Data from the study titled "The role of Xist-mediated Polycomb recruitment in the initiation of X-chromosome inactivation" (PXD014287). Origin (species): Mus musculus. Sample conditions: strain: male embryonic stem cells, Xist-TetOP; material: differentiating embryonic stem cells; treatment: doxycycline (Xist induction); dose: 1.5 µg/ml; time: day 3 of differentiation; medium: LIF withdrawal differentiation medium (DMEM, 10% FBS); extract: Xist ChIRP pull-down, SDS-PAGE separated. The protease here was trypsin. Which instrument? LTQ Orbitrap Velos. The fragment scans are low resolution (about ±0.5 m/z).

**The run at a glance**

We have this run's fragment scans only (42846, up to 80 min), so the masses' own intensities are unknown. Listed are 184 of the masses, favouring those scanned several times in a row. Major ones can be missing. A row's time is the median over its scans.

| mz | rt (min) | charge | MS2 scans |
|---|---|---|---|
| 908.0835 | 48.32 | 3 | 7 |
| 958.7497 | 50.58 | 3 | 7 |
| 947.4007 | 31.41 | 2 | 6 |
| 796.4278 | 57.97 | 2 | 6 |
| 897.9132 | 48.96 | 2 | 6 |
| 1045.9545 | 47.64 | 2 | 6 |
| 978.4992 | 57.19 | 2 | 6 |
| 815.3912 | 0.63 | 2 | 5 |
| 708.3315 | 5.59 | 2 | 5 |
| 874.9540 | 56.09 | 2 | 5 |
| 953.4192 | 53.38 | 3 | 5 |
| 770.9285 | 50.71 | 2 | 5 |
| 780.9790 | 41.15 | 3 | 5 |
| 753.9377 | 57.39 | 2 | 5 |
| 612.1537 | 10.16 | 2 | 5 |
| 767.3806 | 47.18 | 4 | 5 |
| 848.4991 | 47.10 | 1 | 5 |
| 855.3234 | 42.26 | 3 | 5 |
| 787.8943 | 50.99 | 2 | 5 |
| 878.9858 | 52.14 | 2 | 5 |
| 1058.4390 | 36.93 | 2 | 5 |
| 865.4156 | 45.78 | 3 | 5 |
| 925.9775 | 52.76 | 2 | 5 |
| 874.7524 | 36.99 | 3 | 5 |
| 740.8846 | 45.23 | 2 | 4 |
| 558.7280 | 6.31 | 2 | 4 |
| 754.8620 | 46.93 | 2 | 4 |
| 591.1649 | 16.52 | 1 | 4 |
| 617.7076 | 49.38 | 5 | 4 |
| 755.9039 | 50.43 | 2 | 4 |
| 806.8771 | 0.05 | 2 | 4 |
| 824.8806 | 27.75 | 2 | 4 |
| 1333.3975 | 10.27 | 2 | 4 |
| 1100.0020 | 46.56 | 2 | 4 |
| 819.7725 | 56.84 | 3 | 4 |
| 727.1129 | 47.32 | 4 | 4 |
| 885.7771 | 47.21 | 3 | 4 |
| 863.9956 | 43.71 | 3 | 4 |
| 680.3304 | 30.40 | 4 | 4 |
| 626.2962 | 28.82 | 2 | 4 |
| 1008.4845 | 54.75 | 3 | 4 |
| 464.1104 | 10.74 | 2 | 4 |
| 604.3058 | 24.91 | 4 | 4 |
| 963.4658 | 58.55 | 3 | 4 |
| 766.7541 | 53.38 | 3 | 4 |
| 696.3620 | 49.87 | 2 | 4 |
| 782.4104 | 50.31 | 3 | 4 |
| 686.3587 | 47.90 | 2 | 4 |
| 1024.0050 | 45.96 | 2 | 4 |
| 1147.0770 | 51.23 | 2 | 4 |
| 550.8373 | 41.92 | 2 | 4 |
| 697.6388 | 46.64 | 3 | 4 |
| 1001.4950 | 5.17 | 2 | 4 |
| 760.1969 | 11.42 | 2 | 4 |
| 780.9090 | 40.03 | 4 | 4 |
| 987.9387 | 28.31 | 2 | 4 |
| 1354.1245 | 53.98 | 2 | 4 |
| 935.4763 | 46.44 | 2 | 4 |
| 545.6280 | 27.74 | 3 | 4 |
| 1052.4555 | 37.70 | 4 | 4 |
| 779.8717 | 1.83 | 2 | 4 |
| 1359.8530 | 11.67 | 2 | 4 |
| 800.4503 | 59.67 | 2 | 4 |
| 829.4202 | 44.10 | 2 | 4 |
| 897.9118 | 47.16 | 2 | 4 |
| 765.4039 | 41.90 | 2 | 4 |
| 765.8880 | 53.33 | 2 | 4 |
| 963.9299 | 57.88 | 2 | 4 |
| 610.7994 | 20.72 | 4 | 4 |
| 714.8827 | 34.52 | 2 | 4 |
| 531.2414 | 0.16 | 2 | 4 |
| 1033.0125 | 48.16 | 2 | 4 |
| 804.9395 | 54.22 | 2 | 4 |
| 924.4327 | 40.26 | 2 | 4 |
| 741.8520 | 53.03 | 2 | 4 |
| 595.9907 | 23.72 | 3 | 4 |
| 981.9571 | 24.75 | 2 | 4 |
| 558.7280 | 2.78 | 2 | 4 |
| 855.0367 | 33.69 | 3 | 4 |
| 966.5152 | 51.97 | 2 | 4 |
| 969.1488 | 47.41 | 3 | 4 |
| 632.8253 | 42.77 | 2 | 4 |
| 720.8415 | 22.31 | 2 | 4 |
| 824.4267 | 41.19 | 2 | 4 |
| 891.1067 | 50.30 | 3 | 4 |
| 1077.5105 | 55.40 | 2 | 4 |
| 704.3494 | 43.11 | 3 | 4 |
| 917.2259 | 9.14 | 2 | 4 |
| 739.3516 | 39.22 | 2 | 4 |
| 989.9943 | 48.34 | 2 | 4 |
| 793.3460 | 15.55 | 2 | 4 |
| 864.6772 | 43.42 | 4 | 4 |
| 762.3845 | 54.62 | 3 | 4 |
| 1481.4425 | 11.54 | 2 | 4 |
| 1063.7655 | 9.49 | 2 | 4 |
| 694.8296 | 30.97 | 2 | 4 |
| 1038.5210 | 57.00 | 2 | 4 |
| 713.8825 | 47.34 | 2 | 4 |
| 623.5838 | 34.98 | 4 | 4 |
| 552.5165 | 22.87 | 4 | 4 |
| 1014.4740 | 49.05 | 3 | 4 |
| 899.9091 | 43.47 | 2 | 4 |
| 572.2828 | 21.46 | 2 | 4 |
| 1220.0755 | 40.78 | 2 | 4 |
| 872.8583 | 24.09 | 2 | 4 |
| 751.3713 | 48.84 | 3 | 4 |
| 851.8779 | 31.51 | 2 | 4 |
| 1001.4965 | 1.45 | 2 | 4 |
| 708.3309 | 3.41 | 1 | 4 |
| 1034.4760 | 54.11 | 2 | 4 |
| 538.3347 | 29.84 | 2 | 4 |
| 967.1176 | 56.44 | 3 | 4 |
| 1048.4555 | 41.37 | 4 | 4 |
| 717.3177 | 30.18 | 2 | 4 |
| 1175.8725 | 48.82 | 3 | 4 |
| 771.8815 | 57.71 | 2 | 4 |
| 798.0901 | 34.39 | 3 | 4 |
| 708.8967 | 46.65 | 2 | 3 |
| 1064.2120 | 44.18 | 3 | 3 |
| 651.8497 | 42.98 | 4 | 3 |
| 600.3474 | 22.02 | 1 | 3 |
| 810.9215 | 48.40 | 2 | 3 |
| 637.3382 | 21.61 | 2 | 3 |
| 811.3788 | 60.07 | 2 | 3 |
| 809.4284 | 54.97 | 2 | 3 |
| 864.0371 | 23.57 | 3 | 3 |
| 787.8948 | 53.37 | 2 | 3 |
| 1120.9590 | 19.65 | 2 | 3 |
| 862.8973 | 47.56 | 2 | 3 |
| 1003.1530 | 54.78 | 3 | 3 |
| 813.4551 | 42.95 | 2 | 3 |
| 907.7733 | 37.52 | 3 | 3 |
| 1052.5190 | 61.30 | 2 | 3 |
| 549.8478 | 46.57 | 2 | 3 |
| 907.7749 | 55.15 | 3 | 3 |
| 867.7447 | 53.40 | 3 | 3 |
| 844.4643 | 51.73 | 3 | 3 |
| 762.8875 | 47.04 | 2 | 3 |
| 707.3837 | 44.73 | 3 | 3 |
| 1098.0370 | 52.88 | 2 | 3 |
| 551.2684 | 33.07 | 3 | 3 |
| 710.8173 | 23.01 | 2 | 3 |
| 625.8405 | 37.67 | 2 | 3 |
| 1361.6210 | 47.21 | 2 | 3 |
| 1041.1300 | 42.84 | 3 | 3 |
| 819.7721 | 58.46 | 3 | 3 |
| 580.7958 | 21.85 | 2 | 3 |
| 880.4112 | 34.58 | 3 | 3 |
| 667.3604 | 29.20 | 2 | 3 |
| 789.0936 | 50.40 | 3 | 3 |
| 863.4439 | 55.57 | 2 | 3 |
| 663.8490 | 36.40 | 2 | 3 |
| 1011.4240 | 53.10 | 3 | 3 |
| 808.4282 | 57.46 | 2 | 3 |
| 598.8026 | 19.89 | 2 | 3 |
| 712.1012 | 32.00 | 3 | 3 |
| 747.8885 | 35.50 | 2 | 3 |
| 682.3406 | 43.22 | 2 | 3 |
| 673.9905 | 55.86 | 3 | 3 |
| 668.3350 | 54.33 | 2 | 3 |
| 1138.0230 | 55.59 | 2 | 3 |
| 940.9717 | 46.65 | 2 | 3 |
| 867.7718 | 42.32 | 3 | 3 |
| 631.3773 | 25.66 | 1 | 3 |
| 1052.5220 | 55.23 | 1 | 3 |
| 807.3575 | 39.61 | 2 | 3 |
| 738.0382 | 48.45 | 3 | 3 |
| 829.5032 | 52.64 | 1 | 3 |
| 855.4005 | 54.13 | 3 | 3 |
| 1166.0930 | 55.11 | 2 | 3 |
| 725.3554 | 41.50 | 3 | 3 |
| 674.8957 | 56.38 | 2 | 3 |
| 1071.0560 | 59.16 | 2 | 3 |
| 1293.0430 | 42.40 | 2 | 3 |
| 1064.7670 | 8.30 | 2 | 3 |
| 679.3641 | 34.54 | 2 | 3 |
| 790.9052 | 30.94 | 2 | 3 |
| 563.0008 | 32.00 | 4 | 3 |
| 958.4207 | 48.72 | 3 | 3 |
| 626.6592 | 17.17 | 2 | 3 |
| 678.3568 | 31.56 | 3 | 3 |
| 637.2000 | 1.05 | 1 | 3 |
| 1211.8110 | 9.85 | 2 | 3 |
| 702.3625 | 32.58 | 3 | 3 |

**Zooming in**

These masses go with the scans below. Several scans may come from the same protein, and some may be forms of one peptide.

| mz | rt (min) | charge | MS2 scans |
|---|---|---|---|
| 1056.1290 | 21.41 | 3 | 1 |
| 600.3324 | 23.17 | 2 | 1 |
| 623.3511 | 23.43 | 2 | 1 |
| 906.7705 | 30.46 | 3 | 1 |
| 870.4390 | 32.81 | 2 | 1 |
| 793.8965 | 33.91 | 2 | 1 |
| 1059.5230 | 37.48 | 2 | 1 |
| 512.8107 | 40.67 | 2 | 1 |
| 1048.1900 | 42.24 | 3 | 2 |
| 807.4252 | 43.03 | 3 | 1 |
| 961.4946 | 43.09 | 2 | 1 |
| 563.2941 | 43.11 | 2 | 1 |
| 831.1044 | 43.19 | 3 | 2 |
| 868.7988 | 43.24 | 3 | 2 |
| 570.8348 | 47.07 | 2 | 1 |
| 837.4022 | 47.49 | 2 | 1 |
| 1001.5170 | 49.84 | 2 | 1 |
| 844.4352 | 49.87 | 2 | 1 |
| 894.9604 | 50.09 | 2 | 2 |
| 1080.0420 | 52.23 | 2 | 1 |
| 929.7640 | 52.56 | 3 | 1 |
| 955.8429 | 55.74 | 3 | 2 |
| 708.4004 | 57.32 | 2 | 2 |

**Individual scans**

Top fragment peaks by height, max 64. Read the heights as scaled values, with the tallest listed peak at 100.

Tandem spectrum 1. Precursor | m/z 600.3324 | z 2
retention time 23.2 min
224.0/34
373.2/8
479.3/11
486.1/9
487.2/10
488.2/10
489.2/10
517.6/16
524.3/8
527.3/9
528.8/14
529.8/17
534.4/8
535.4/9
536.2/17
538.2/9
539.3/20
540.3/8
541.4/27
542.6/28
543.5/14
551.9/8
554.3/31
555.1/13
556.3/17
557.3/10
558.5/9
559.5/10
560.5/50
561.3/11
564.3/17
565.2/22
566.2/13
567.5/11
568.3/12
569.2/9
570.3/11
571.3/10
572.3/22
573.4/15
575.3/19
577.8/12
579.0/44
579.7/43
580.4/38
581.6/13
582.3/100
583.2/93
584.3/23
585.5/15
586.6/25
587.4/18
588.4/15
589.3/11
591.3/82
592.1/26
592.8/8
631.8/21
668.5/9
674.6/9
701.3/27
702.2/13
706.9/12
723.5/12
Peptide candidates:
1. QPMILEKGQR (prob. 0.85)
2. something unlisted (prob. 0.15)
Peaks accounted for: [(591.3, "precursor-H2O++")]

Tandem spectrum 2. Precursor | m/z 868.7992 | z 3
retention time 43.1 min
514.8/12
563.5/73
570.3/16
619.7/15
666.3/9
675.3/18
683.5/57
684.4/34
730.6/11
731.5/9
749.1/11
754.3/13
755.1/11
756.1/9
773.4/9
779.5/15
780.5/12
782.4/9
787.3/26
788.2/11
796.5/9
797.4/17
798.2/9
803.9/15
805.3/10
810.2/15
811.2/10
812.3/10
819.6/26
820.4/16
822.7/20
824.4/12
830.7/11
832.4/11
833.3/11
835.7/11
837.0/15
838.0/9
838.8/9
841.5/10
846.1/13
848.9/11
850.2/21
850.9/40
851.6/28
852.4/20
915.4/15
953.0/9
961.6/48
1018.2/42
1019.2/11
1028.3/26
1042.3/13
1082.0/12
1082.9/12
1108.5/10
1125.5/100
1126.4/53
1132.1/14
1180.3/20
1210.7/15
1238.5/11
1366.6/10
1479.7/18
Peptide candidates:
1. IAAGEKIPLSQEEIPLQGHAFEAR (prob. 0.99)
Peaks accounted for: [(514.8, "y9++"), (563.5, "y10++"), (570.3, "b6"), (619.7, "b12++ or y11++"), (666.3, "b7-NH3"), (683.5, "b7"), (749.1, "y13++"), (787.3, "y7"), (788.2, "y7 isotope"), (915.4, "y8"), (961.6, "y17++"), (1018.2, "y18++"), (1028.3, "y9"), (1042.3, "b20++"), (1082.0, "y19++"), (1108.5, "b11 or y10-NH3"), (1125.5, "y10"), (1126.4, "y10 isotope"), (1180.3, "b22++"), (1210.7, "y22++"), (1238.5, "y11"), (1366.6, "b13"), (1479.7, "b14")]

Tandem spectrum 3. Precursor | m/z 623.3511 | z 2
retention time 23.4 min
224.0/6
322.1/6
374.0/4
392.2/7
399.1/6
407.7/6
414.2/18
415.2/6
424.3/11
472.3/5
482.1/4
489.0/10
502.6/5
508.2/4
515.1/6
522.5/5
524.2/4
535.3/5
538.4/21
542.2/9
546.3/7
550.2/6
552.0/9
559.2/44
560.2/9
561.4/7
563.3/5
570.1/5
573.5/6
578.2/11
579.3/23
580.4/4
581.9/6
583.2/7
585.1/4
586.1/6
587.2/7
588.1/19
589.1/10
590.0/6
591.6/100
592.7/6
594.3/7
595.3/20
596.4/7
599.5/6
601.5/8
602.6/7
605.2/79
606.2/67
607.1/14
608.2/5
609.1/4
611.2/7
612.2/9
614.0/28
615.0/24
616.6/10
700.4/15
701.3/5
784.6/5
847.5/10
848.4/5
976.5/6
Peptide candidates:
1. GIVEFASKPAAR (prob. 0.90)
Peaks accounted for: [(399.1, "b4"), (414.2, "y4"), (415.2, "y4 isotope"), (424.3, "y8++"), (489.0, "y9++"), (538.4, "y10++"), (542.2, "y5"), (546.3, "b5"), (595.3, "y11++"), (612.2, "y6-NH3"), (700.4, "y7"), (701.3, "y7 isotope"), (847.5, "y8"), (848.4, "y8 isotope"), (976.5, "y9")]

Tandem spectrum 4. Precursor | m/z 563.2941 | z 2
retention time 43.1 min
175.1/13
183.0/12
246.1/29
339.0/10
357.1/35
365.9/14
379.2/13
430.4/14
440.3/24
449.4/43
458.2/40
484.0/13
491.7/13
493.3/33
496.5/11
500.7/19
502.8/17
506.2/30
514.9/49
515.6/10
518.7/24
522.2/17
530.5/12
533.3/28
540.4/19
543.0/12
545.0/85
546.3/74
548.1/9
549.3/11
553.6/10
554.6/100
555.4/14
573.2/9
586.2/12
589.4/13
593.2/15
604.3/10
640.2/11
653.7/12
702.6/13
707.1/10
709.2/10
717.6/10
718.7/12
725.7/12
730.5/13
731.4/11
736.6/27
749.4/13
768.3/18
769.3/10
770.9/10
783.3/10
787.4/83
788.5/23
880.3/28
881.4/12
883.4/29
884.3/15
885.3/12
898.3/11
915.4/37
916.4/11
Against scan 2, this peptide measures about 1478.80 Da lighter. Recurring here: scan 2's y7, y8 and y9++.
Peptide candidates:
1. PLQGHAFEAR (prob. 0.99)
Peaks accounted for: [(175.1, "y1"), (183.0, "a2"), (246.1, "y2"), (339.0, "b3"), (357.1, "y3-H2O or y6-H2O++"), (379.2, "b4-NH3"), (458.2, "y8++"), (514.9, "y9++"), (522.2, "y4"), (533.3, "b5"), (554.6, "precursor-H2O++"), (586.2, "b6-H2O"), (593.2, "y5"), (604.3, "b6"), (730.5, "y6"), (787.4, "y7"), (788.5, "y7 isotope"), (880.3, "b8"), (881.4, "b8 isotope"), (915.4, "y8"), (916.4, "y8 isotope")]

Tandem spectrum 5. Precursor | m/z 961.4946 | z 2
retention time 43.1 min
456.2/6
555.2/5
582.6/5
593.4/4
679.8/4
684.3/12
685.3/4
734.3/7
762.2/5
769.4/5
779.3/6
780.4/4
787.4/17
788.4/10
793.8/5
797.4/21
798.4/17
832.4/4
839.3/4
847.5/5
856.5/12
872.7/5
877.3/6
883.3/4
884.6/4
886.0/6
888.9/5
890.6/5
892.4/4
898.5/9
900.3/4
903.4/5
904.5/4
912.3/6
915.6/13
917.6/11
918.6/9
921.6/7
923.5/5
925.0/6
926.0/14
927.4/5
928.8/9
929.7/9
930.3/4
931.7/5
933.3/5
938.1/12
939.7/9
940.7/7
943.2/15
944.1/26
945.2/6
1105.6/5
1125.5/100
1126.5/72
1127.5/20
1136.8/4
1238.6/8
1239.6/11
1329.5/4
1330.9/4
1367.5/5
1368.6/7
Against scan 2, this peptide measures about 682.40 Da lighter. Recurring here: that scan's y7, y8, y10 and y11. Shifted by that mass: scan 2's b13 to 684.3 (b6 here), b14 to 797.4 (b7 here).
Peptide candidates:
1. PLSQEEIPLQGHAFEAR (prob. 0.99)
Peaks accounted for: [(555.2, "b5"), (593.4, "y5"), (684.3, "b6"), (685.3, "b6 isotope"), (779.3, "b7-H2O"), (787.4, "y7"), (788.4, "y7 isotope"), (797.4, "b7"), (856.5, "y15++"), (915.6, "y8"), (1125.5, "y10"), (1126.5, "y10 isotope"), (1238.6, "y11"), (1329.5, "b12")]

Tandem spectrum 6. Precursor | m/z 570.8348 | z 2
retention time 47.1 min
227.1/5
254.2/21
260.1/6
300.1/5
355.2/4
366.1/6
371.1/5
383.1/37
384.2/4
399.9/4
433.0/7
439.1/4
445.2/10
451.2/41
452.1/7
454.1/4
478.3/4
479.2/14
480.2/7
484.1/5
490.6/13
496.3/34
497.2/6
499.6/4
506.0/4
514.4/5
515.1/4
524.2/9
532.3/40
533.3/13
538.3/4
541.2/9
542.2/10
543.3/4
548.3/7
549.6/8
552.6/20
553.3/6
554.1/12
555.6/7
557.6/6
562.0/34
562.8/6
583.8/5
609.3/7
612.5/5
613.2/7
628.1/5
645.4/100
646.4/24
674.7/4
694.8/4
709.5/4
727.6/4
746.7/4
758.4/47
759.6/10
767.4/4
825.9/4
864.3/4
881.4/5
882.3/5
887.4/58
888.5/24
Peptide candidates:
1. [Gln->pyro-Glu]-QSALLINGTLK (prob. 0.75)
2. something unlisted (prob. 0.25)
Peaks accounted for: [(260.1, "y2"), (355.2, "a4"), (366.1, "b4-NH3"), (383.1, "b4"), (384.2, "b4 isotope"), (478.3, "b5-H2O"), (479.2, "b5-NH3"), (496.3, "b5"), (497.2, "b5 isotope"), (532.3, "y5"), (533.3, "y5 isotope"), (562.0, "precursor-H2O++"), (609.3, "b6"), (645.4, "y6"), (646.4, "y6 isotope"), (758.4, "y7"), (759.6, "y7 isotope"), (881.4, "b9")]

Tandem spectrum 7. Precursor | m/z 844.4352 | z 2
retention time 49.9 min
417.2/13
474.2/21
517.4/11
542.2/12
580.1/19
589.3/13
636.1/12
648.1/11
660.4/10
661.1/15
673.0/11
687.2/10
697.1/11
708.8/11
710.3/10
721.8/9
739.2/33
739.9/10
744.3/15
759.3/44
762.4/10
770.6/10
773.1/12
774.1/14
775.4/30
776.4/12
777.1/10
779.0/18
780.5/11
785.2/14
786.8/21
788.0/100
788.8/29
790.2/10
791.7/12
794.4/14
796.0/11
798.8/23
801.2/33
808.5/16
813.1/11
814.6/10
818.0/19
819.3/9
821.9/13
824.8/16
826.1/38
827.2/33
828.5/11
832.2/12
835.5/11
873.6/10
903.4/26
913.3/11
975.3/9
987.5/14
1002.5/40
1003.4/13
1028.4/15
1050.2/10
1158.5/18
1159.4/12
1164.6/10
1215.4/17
Peptide candidates:
1. IPGFDGVVKDADEAVR (prob. 0.99)
Peaks accounted for: [(474.2, "y4"), (589.3, "y5"), (660.4, "y6"), (739.2, "y14++"), (775.4, "y7"), (776.4, "y7 isotope"), (788.0, "y15++"), (835.5, "precursor-H2O++"), (903.4, "y8"), (1002.5, "y9"), (1003.4, "y9 isotope"), (1028.4, "b10"), (1158.5, "y11"), (1159.4, "y11 isotope")]

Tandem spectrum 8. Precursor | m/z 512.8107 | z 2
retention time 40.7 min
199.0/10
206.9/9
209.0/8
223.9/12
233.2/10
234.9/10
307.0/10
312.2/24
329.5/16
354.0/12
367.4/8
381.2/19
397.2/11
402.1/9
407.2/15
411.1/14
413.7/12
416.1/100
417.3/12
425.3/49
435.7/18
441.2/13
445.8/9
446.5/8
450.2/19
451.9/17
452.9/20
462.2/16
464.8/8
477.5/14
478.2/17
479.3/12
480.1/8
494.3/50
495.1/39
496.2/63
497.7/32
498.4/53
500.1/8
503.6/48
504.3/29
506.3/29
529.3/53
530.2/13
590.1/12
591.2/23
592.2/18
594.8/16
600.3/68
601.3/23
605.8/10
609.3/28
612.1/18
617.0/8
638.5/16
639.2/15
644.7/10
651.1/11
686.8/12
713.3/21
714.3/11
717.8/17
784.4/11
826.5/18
Peptide candidates:
1. TPLLALPGSR (prob. 0.99)
Peaks accounted for: [(199.0, "b2"), (312.2, "b3"), (397.2, "a4"), (407.2, "b4-H2O"), (413.7, "y8++"), (416.1, "y4"), (417.3, "y4 isotope"), (425.3, "b4"), (462.2, "y9++"), (496.2, "b5"), (503.6, "precursor-H2O++"), (529.3, "y5"), (530.2, "y5 isotope"), (600.3, "y6"), (601.3, "y6 isotope"), (609.3, "b6"), (713.3, "y7"), (714.3, "y7 isotope"), (826.5, "y8")]

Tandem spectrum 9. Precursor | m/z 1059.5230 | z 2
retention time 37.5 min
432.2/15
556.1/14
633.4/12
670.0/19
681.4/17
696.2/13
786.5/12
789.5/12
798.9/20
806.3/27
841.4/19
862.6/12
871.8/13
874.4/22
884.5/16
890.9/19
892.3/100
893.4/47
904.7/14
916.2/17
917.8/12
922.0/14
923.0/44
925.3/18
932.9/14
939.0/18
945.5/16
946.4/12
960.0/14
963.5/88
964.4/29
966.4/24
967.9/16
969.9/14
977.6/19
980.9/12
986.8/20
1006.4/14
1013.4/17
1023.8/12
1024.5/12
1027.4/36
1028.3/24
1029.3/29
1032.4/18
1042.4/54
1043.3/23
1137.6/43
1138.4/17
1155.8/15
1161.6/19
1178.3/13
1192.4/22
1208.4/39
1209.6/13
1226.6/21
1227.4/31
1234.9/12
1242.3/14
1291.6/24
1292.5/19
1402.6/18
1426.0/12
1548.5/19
Peptide candidates:
1. SPVSAEGAQGGTIAPM[Oxidation]TGTIEK (prob. 0.90)
Peaks accounted for: [(874.4, "y8-H2O or y18++"), (884.5, "b10"), (892.3, "y8"), (893.4, "y8 isotope"), (945.5, "y9-H2O"), (963.5, "y9"), (964.4, "y9 isotope"), (1042.4, "b12"), (1043.3, "b12 isotope"), (1137.6, "b13-H2O"), (1138.4, "b13-H2O isotope"), (1226.6, "b14"), (1291.6, "y13"), (1292.5, "y13 isotope")]

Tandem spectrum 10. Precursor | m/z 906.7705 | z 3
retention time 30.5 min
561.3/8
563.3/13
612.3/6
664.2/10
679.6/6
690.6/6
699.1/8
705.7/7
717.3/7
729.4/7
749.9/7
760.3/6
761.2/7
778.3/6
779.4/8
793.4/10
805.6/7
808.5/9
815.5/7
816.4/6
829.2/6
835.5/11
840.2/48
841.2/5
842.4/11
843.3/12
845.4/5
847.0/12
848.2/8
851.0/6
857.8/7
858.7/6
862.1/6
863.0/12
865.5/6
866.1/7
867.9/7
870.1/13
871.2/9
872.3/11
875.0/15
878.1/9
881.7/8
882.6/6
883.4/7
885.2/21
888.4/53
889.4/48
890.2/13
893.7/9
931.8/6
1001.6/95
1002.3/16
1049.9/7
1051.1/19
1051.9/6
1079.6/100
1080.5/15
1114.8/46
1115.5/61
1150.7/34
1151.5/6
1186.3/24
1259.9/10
Peptide candidates:
1. SIM[Oxidation]AAAGVPVVEGYHGKDQSDQC[Propionamide]LR (prob. 0.99)
Peaks accounted for: [(561.3, "b6"), (717.3, "b8"), (749.9, "b15++"), (840.2, "y23+++"), (842.4, "b17++"), (878.1, "y24+++"), (1001.6, "y17++"), (1051.1, "y18++"), (1079.6, "y19++"), (1115.5, "y20++"), (1150.7, "y21++"), (1186.3, "y22++"), (1259.9, "y23++")]

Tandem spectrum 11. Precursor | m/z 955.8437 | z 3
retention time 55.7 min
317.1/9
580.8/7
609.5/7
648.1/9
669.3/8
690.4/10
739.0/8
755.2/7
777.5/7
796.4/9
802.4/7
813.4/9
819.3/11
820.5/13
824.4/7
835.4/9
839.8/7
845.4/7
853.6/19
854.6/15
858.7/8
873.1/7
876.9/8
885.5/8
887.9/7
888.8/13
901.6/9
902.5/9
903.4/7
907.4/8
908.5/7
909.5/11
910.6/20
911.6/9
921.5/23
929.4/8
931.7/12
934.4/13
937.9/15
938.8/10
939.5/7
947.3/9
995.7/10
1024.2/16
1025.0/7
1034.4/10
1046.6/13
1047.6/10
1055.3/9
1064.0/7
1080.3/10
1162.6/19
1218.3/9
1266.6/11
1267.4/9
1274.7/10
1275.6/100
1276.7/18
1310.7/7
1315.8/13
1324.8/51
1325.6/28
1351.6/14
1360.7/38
Peptide candidates:
1. LQVEHPVTEC[Propionamide]ITGLDLVQEM[Oxidation]ILVAK (prob. 0.90)
Peaks accounted for: [(317.1, "y3"), (690.4, "y6"), (796.4, "b14++"), (802.4, "y7-NH3"), (819.3, "y7"), (901.6, "b16-H2O++"), (910.6, "b16++"), (929.4, "y8-H2O"), (947.3, "y8"), (1024.2, "b18++"), (1046.6, "y9"), (1047.6, "y9 isotope"), (1162.6, "b20++"), (1274.7, "y11"), (1275.6, "b22++"), (1315.8, "b23-H2O++"), (1324.8, "b23++"), (1360.7, "b24++")]

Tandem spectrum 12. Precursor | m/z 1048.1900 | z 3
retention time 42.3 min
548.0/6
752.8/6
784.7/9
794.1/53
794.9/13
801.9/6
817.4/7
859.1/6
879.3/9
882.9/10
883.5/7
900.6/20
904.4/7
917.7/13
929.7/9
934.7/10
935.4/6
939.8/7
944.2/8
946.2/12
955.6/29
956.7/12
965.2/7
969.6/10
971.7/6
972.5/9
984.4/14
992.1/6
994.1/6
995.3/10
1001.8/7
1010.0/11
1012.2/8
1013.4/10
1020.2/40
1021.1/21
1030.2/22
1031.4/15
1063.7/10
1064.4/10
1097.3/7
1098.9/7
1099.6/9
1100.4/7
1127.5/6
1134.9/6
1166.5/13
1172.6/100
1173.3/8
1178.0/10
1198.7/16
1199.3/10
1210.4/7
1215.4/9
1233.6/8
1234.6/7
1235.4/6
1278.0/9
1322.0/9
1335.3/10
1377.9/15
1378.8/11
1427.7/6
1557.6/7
Peptide candidates:
1. DSSVLSSAQAASEPLLPEGSGPSSSQTATKPR (prob. 0.90)
Peaks accounted for: [(794.1, "y16++"), (955.6, "y19++"), (1010.0, "y31+++"), (1020.2, "y20++"), (1063.7, "y21++"), (1198.7, "y24++ or y12-H2O"), (1215.4, "b13-H2O"), (1233.6, "b13"), (1234.6, "b13 isotope"), (1278.0, "y26++"), (1322.0, "b28++"), (1377.9, "y28++")]

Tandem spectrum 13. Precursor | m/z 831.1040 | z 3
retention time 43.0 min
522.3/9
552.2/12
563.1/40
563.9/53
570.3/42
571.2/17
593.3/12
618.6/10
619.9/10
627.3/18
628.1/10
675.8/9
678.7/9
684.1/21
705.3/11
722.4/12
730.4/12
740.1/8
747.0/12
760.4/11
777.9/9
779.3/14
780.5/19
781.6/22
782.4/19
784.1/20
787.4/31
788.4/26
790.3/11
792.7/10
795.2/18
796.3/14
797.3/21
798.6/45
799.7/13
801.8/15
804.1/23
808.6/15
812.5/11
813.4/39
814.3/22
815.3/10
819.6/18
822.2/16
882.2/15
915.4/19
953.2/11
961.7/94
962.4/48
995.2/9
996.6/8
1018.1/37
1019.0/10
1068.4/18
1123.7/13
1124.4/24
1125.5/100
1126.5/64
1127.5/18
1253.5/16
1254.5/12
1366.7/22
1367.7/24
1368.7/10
Compared with scan 2, the neutral mass is about 113.09 Da lighter. The peaks in common include scan 2's y7, y8, y10, y17++ and y18++. Shifted by that mass, divided by the ion's charge: scan 2's b7 to 570.3 (b6 here), b13 to 1253.5 (b12 here), b14 to 1366.7 (b13 here), b22++ to 1123.7 (b21++ here).
Peptide candidates:
1. AAGEKIPLSQEEIPLQGHAFEAR (prob. 0.99)
Peaks accounted for: [(522.3, "y4"), (563.1, "b11++ or y10++"), (570.3, "b6"), (571.2, "b6 isotope"), (593.3, "y5"), (619.9, "y11++"), (627.3, "b12++"), (684.1, "b13++ or y12++"), (730.4, "y6"), (787.4, "y7"), (813.4, "y14++"), (915.4, "y8"), (961.7, "y17++"), (1018.1, "y18++"), (1123.7, "b21++"), (1125.5, "y10"), (1126.5, "y10 isotope"), (1253.5, "b12"), (1254.5, "b12 isotope"), (1366.7, "b13"), (1367.7, "y12"), (1368.7, "y12 isotope")]

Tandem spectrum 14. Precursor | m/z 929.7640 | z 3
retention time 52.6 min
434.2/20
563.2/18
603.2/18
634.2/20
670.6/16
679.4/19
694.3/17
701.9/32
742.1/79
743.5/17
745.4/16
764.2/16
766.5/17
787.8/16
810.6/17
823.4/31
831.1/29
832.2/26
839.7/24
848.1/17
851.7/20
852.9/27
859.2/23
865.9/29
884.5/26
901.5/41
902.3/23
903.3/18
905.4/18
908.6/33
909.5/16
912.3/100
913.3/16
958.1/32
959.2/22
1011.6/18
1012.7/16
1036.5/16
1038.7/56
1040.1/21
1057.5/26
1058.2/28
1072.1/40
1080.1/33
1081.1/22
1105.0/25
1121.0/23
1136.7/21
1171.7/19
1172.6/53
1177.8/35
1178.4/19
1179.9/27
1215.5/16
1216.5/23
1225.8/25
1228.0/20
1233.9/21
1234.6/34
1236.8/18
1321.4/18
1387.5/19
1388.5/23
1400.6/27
Peptide candidates:
1. SSAAQAIHPGYGFLSENM[Oxidation]EFAELC[Propionamide]K (prob. 0.99)
Peaks accounted for: [(434.2, "y3"), (563.2, "y4"), (634.2, "y5"), (694.3, "y11++"), (766.5, "b8"), (852.9, "y14++"), (865.9, "b17++"), (1011.6, "y17++"), (1057.5, "y8"), (1080.1, "y18++"), (1136.7, "y19++"), (1171.7, "y9"), (1177.8, "b22++"), (1321.4, "b24++"), (1387.5, "y11"), (1400.6, "b14")]

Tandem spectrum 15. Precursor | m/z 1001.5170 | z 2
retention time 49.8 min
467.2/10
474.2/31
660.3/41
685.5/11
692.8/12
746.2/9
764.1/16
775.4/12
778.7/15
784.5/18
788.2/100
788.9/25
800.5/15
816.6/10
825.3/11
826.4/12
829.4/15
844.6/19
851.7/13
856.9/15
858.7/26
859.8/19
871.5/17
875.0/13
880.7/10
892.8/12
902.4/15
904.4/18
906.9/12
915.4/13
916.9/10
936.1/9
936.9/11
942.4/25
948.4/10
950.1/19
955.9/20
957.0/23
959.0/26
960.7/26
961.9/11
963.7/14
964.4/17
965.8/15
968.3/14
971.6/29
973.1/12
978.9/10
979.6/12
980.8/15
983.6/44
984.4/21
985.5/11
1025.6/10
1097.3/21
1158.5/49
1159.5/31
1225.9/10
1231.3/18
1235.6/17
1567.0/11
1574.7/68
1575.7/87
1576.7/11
Against scan 7, the neutral mass is about 314.16 Da heavier. Shared peaks include that scan's y4, y6, y7, y11 and y15++.
Peptide candidates:
1. VNTIPGFDGVVKDADEAVR (prob. 0.90)
Peaks accounted for: [(474.2, "y4"), (660.3, "y6"), (775.4, "y7"), (788.2, "y15++"), (826.4, "b8-H2O"), (844.6, "y16++"), (1158.5, "y11"), (1159.5, "y11 isotope"), (1574.7, "y15")]

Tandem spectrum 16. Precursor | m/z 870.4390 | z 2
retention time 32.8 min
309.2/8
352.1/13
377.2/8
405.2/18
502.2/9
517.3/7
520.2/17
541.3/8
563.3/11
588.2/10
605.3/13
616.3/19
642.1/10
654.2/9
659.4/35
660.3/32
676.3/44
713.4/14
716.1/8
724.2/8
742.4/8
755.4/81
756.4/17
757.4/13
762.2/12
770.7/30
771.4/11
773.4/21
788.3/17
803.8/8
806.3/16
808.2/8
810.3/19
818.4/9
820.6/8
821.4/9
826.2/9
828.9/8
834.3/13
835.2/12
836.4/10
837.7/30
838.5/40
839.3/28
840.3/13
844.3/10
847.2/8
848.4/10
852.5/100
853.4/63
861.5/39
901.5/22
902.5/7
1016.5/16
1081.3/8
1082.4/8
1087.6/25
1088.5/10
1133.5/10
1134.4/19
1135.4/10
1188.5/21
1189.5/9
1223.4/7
Peptide candidates:
1. AQGTGHTADLEAALGTAR (prob. 0.99)
Peaks accounted for: [(517.3, "y5"), (541.3, "b11++"), (588.2, "y6"), (659.4, "y7"), (724.2, "b8"), (742.4, "y15++"), (770.7, "y16++"), (788.3, "y8"), (821.4, "b9-H2O"), (861.5, "precursor-H2O++"), (901.5, "y9"), (902.5, "y9 isotope"), (1016.5, "y10"), (1081.3, "b11"), (1087.6, "y11"), (1088.5, "y11 isotope"), (1134.4, "b12-H2O"), (1135.4, "b12-H2O isotope"), (1188.5, "y12"), (1189.5, "y12 isotope"), (1223.4, "b13")]

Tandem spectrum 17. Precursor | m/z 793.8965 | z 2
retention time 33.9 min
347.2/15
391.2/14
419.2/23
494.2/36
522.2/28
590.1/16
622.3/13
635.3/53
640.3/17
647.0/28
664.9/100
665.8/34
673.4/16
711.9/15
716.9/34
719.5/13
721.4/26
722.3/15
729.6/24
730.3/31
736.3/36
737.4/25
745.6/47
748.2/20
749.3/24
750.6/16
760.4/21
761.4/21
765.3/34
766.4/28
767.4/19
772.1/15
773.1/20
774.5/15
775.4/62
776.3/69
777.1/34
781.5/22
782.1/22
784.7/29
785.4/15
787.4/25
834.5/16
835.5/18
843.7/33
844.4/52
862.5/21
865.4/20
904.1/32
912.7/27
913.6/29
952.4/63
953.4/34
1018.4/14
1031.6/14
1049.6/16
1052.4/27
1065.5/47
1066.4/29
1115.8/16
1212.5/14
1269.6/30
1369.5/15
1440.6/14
Peptide candidates:
1. PGYGFLSENKEFAK (prob. 0.99)
Peaks accounted for: [(347.2, "a4 or y3-H2O"), (494.2, "y4"), (522.2, "b5"), (622.3, "y5"), (635.3, "b6"), (716.9, "y12++"), (736.3, "y6"), (745.6, "y13++"), (784.7, "precursor-H2O++"), (865.4, "y7"), (952.4, "y8"), (953.4, "y8 isotope"), (1065.5, "y9"), (1066.4, "y9 isotope"), (1212.5, "y10"), (1269.6, "y11"), (1369.5, "b12"), (1440.6, "b13")]

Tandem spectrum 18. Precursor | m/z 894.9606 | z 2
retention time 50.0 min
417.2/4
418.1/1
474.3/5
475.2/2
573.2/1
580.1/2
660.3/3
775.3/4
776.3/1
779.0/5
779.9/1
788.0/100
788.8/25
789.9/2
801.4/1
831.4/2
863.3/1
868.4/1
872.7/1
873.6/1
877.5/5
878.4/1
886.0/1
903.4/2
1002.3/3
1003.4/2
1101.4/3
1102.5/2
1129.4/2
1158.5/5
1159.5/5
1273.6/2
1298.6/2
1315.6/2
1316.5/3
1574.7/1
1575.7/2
Relative to scan 7, this peptide measures about 101.05 Da heavier. Shared peaks include scan 7's y4, y7, y8, y9, y11 and y15++.
Peptide candidates:
1. TIPGFDGVVKDADEAVR (prob. 0.99)
Peaks accounted for: [(474.3, "y4"), (475.2, "y4 isotope"), (775.3, "y7"), (776.3, "y7 isotope"), (779.0, "y15-H2O++"), (788.0, "y15++"), (868.4, "b9-H2O"), (903.4, "y8"), (1002.3, "y9"), (1158.5, "y11"), (1159.5, "y11 isotope"), (1298.6, "b13-NH3"), (1315.6, "b13")]

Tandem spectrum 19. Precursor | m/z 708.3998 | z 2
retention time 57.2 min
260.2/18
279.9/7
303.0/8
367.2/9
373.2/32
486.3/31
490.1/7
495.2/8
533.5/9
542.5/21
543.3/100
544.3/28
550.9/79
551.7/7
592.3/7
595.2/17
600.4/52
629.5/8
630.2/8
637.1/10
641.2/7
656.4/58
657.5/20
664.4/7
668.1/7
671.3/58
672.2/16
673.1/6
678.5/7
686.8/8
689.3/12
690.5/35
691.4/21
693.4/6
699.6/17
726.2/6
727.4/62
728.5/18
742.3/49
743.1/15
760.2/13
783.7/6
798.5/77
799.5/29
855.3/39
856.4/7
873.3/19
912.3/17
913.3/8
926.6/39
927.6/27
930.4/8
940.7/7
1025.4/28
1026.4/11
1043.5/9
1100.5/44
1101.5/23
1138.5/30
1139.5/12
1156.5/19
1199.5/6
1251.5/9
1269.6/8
Peptide candidates:
1. ESVC[Propionamide]QAALGLILK (prob. 0.99)
Peaks accounted for: [(260.2, "y2"), (373.2, "y3"), (486.3, "y4"), (490.1, "b4"), (543.3, "y5"), (544.3, "y5 isotope"), (550.9, "y10++"), (600.4, "y11++"), (656.4, "y6"), (657.5, "y6 isotope"), (671.3, "b6-H2O"), (689.3, "b6"), (699.6, "precursor-H2O++"), (727.4, "y7"), (728.5, "y7 isotope"), (742.3, "b7-H2O"), (743.1, "b7-H2O isotope"), (760.2, "b7"), (798.5, "y8"), (799.5, "y8 isotope"), (855.3, "b8-H2O"), (873.3, "b8"), (926.6, "y9"), (927.6, "y9 isotope"), (930.4, "b9"), (1025.4, "b10-H2O"), (1026.4, "b10-H2O isotope"), (1043.5, "b10"), (1100.5, "y10"), (1101.5, "y10 isotope"), (1138.5, "b11-H2O"), (1156.5, "b11"), (1199.5, "y11"), (1269.6, "b12")]

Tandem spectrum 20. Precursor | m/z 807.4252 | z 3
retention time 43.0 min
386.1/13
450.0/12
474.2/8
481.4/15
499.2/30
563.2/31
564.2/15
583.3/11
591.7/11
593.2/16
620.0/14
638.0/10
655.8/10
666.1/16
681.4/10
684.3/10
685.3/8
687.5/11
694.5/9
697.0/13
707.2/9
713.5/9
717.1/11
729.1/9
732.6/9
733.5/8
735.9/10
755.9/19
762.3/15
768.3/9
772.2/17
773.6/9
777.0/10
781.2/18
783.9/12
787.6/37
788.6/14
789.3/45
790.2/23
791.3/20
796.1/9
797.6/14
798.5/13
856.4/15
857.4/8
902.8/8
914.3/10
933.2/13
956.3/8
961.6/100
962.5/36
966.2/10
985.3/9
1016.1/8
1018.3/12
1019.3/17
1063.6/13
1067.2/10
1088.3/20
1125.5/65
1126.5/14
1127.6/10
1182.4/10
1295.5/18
Relative to scan 13, this peptide measures about 71.04 Da lighter. The peaks in common include that scan's y5, y10, y11++, y17++ and y18++. Moved by the same mass, divided by the ion's charge: scan 13's b6 to 499.2 (b5 here), b12++ to 591.7 (b11++ here), b13 to 1295.5 (b12 here), b21++ to 1088.3 (b20++ here).
Peptide candidates:
1. AGEKIPLSQEEIPLQGHAFEAR (prob. 0.99)
Peaks accounted for: [(386.1, "b4"), (499.2, "b5"), (563.2, "y10++"), (591.7, "b11++"), (593.2, "y5"), (620.0, "y11++"), (684.3, "y12++"), (697.0, "b13++"), (856.4, "y15++"), (961.6, "y17++"), (1018.3, "y18++"), (1088.3, "b20++"), (1125.5, "y10"), (1126.5, "y10 isotope"), (1295.5, "b12")]

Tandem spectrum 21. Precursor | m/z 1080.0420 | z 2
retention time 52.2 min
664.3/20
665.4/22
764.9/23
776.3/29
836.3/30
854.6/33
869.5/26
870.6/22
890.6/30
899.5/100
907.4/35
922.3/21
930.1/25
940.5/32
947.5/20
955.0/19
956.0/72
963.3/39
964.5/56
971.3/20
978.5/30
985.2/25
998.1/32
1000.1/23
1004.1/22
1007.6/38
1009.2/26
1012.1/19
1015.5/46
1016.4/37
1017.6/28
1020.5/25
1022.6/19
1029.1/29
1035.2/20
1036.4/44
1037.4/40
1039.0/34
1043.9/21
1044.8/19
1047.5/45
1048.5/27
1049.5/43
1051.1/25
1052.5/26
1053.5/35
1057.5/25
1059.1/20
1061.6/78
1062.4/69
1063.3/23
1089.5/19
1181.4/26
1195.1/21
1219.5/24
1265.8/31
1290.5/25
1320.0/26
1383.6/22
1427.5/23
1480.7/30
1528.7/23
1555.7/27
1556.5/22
Peptide candidates:
1. TFIGPDTHAIQAMGDKIESK (prob. 0.99)
Peaks accounted for: [(764.9, "y14++"), (776.3, "y7"), (869.5, "b8"), (899.5, "y17++"), (907.4, "y8"), (922.3, "b9-H2O"), (940.5, "b9"), (956.0, "y18++"), (978.5, "y9"), (1053.5, "b10"), (1089.5, "y10-NH3"), (1181.4, "b11"), (1219.5, "y11"), (1290.5, "y12"), (1383.6, "b13"), (1427.5, "y13"), (1528.7, "y14"), (1555.7, "b15"), (1556.5, "b15 isotope")]

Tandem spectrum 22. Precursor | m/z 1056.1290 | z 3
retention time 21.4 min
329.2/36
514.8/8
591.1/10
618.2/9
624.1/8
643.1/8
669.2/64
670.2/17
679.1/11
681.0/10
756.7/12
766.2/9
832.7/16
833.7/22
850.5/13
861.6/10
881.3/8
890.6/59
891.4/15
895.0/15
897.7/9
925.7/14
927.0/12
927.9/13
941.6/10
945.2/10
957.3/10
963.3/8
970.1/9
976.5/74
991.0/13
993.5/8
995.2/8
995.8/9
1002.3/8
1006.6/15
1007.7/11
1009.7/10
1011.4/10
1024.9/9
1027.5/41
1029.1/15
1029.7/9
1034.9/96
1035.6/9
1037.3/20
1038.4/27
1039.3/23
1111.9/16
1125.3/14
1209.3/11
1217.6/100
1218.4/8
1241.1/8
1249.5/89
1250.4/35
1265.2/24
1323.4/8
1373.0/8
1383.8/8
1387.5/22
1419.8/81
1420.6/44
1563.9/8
Peptide candidates:
1. SGRGGSGVQSSR[Dimethyl]FEEDDGDVAM[Oxidation]NDPQDGPR (prob. 0.15)
2. SGR[Dimethyl]GGSGVQSSRFEEDDGDVAM[Oxidation]NDPQDGPR (prob. 0.15)
3. something unlisted (prob. 0.70)
Same sequence; the site is what is uncertain.
Peaks accounted for, taking the likeliest candidate: [(329.2, "y3"), (669.2, "y6"), (670.2, "y6 isotope"), (766.2, "y7-H2O or b15-H2O++"), (832.7, "b16++"), (881.3, "y8-NH3 or b17-H2O++"), (890.6, "b17++"), (976.5, "b19++"), (1027.5, "y29+++ or y9-H2O"), (1249.5, "b24++"), (1387.5, "y13"), (1419.8, "b27++")]

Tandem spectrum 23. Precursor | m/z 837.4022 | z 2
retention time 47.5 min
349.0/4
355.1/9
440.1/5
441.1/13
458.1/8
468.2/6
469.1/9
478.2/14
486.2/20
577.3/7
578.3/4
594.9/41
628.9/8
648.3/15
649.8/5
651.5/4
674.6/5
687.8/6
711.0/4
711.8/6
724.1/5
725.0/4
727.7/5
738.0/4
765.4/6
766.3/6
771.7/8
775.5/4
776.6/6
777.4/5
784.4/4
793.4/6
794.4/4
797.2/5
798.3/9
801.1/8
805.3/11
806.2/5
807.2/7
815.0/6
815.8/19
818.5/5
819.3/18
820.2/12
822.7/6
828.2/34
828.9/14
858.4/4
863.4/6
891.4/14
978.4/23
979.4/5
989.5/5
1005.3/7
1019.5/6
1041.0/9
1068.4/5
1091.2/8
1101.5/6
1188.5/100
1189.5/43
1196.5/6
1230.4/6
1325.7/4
Peptide candidates:
1. QEDIPISGWAVEC[Propionamide]R (prob. 0.99)
Peaks accounted for: [(349.0, "y2"), (355.1, "b3-H2O"), (458.1, "a4"), (468.2, "b4-H2O"), (469.1, "b4-NH3"), (478.2, "y3"), (486.2, "b4"), (577.3, "y4"), (594.9, "y10++"), (648.3, "y5"), (765.4, "b7-H2O"), (828.2, "precursor-H2O++"), (891.4, "y7"), (978.4, "y8"), (979.4, "y8 isotope"), (1188.5, "y10"), (1189.5, "y10 isotope"), (1196.5, "b11"), (1325.7, "b12")]

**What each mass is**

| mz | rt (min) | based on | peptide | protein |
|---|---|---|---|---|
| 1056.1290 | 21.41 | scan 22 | SGRGGSGVQSSR[Dimethyl]FEEDDGDVAM[Oxidation]NDPQDGPR (only a guess) | Nxf1, if the peptide is right |
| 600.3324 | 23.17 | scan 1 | QPMILEKGQR | Tufm |
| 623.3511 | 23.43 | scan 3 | GIVEFASKPAAR | Sfpq |
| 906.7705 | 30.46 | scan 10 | SIM[Oxidation]AAAGVPVVEGYHGKDQSDQC[Propionamide]LR | Mccc1 |
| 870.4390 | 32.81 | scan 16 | AQGTGHTADLEAALGTAR | Aars2 |
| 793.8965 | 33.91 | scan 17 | PGYGFLSENKEFAK | Pcca |
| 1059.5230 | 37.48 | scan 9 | SPVSAEGAQGGTIAPM[Oxidation]TGTIEK | Mccc1 |
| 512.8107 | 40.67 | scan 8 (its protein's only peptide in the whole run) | TPLLALPGSR | Fbrsl1 (rests on one peptide) |
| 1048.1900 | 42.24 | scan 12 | DSSVLSSAQAASEPLLPEGSGPSSSQTATKPR | Zc3h11a |
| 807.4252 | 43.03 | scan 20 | AGEKIPLSQEEIPLQGHAFEAR | Mccc1 |
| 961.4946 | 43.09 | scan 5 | PLSQEEIPLQGHAFEAR | Mccc1 |
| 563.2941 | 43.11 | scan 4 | PLQGHAFEAR | Mccc1 |
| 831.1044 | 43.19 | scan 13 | AAGEKIPLSQEEIPLQGHAFEAR | Mccc1 |
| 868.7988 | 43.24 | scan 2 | IAAGEKIPLSQEEIPLQGHAFEAR | Mccc1 |
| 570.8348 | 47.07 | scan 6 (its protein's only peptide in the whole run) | [Gln->pyro-Glu]-QSALLINGTLK (uncertain) | Smarca2, if the peptide is right (rests on one peptide) |
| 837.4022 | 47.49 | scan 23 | QEDIPISGWAVEC[Propionamide]R | Pcca |
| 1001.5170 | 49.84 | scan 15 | VNTIPGFDGVVKDADEAVR | Pcca |
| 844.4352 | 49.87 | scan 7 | IPGFDGVVKDADEAVR | Pcca |
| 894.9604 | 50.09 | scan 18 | TIPGFDGVVKDADEAVR | Pcca |
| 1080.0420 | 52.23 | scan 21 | TFIGPDTHAIQAMGDKIESK | Pcca |
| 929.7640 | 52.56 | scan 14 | SSAAQAIHPGYGFLSENM[Oxidation]EFAELC[Propionamide]K | Mccc1 |
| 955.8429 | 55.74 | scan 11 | LQVEHPVTEC[Propionamide]ITGLDLVQEM[Oxidation]ILVAK | Pcca |
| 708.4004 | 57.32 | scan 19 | ESVC[Propionamide]QAALGLILK | Mccc1 |

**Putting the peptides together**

- Scans 2, 4, 5, 9, 10, 13, 14, 19 and 20: 9 peptides of Methylcrotonoyl-CoA carboxylase subunit alpha, mitochondrial (Mccc1, Q99MR8). These scans cover residues 115-139, 164-188, 358-381, 502-514 and 634-655 of its 717 residues.
- Scans 7, 11, 15, 17, 18, 21 and 23: 7 peptides of Propionyl-CoA carboxylase alpha chain, mitochondrial (Pcca, Q91ZA3). These scans cover residues 137-150, 158-177, 185-203, 350-374 and 382-395 of its 724 residues.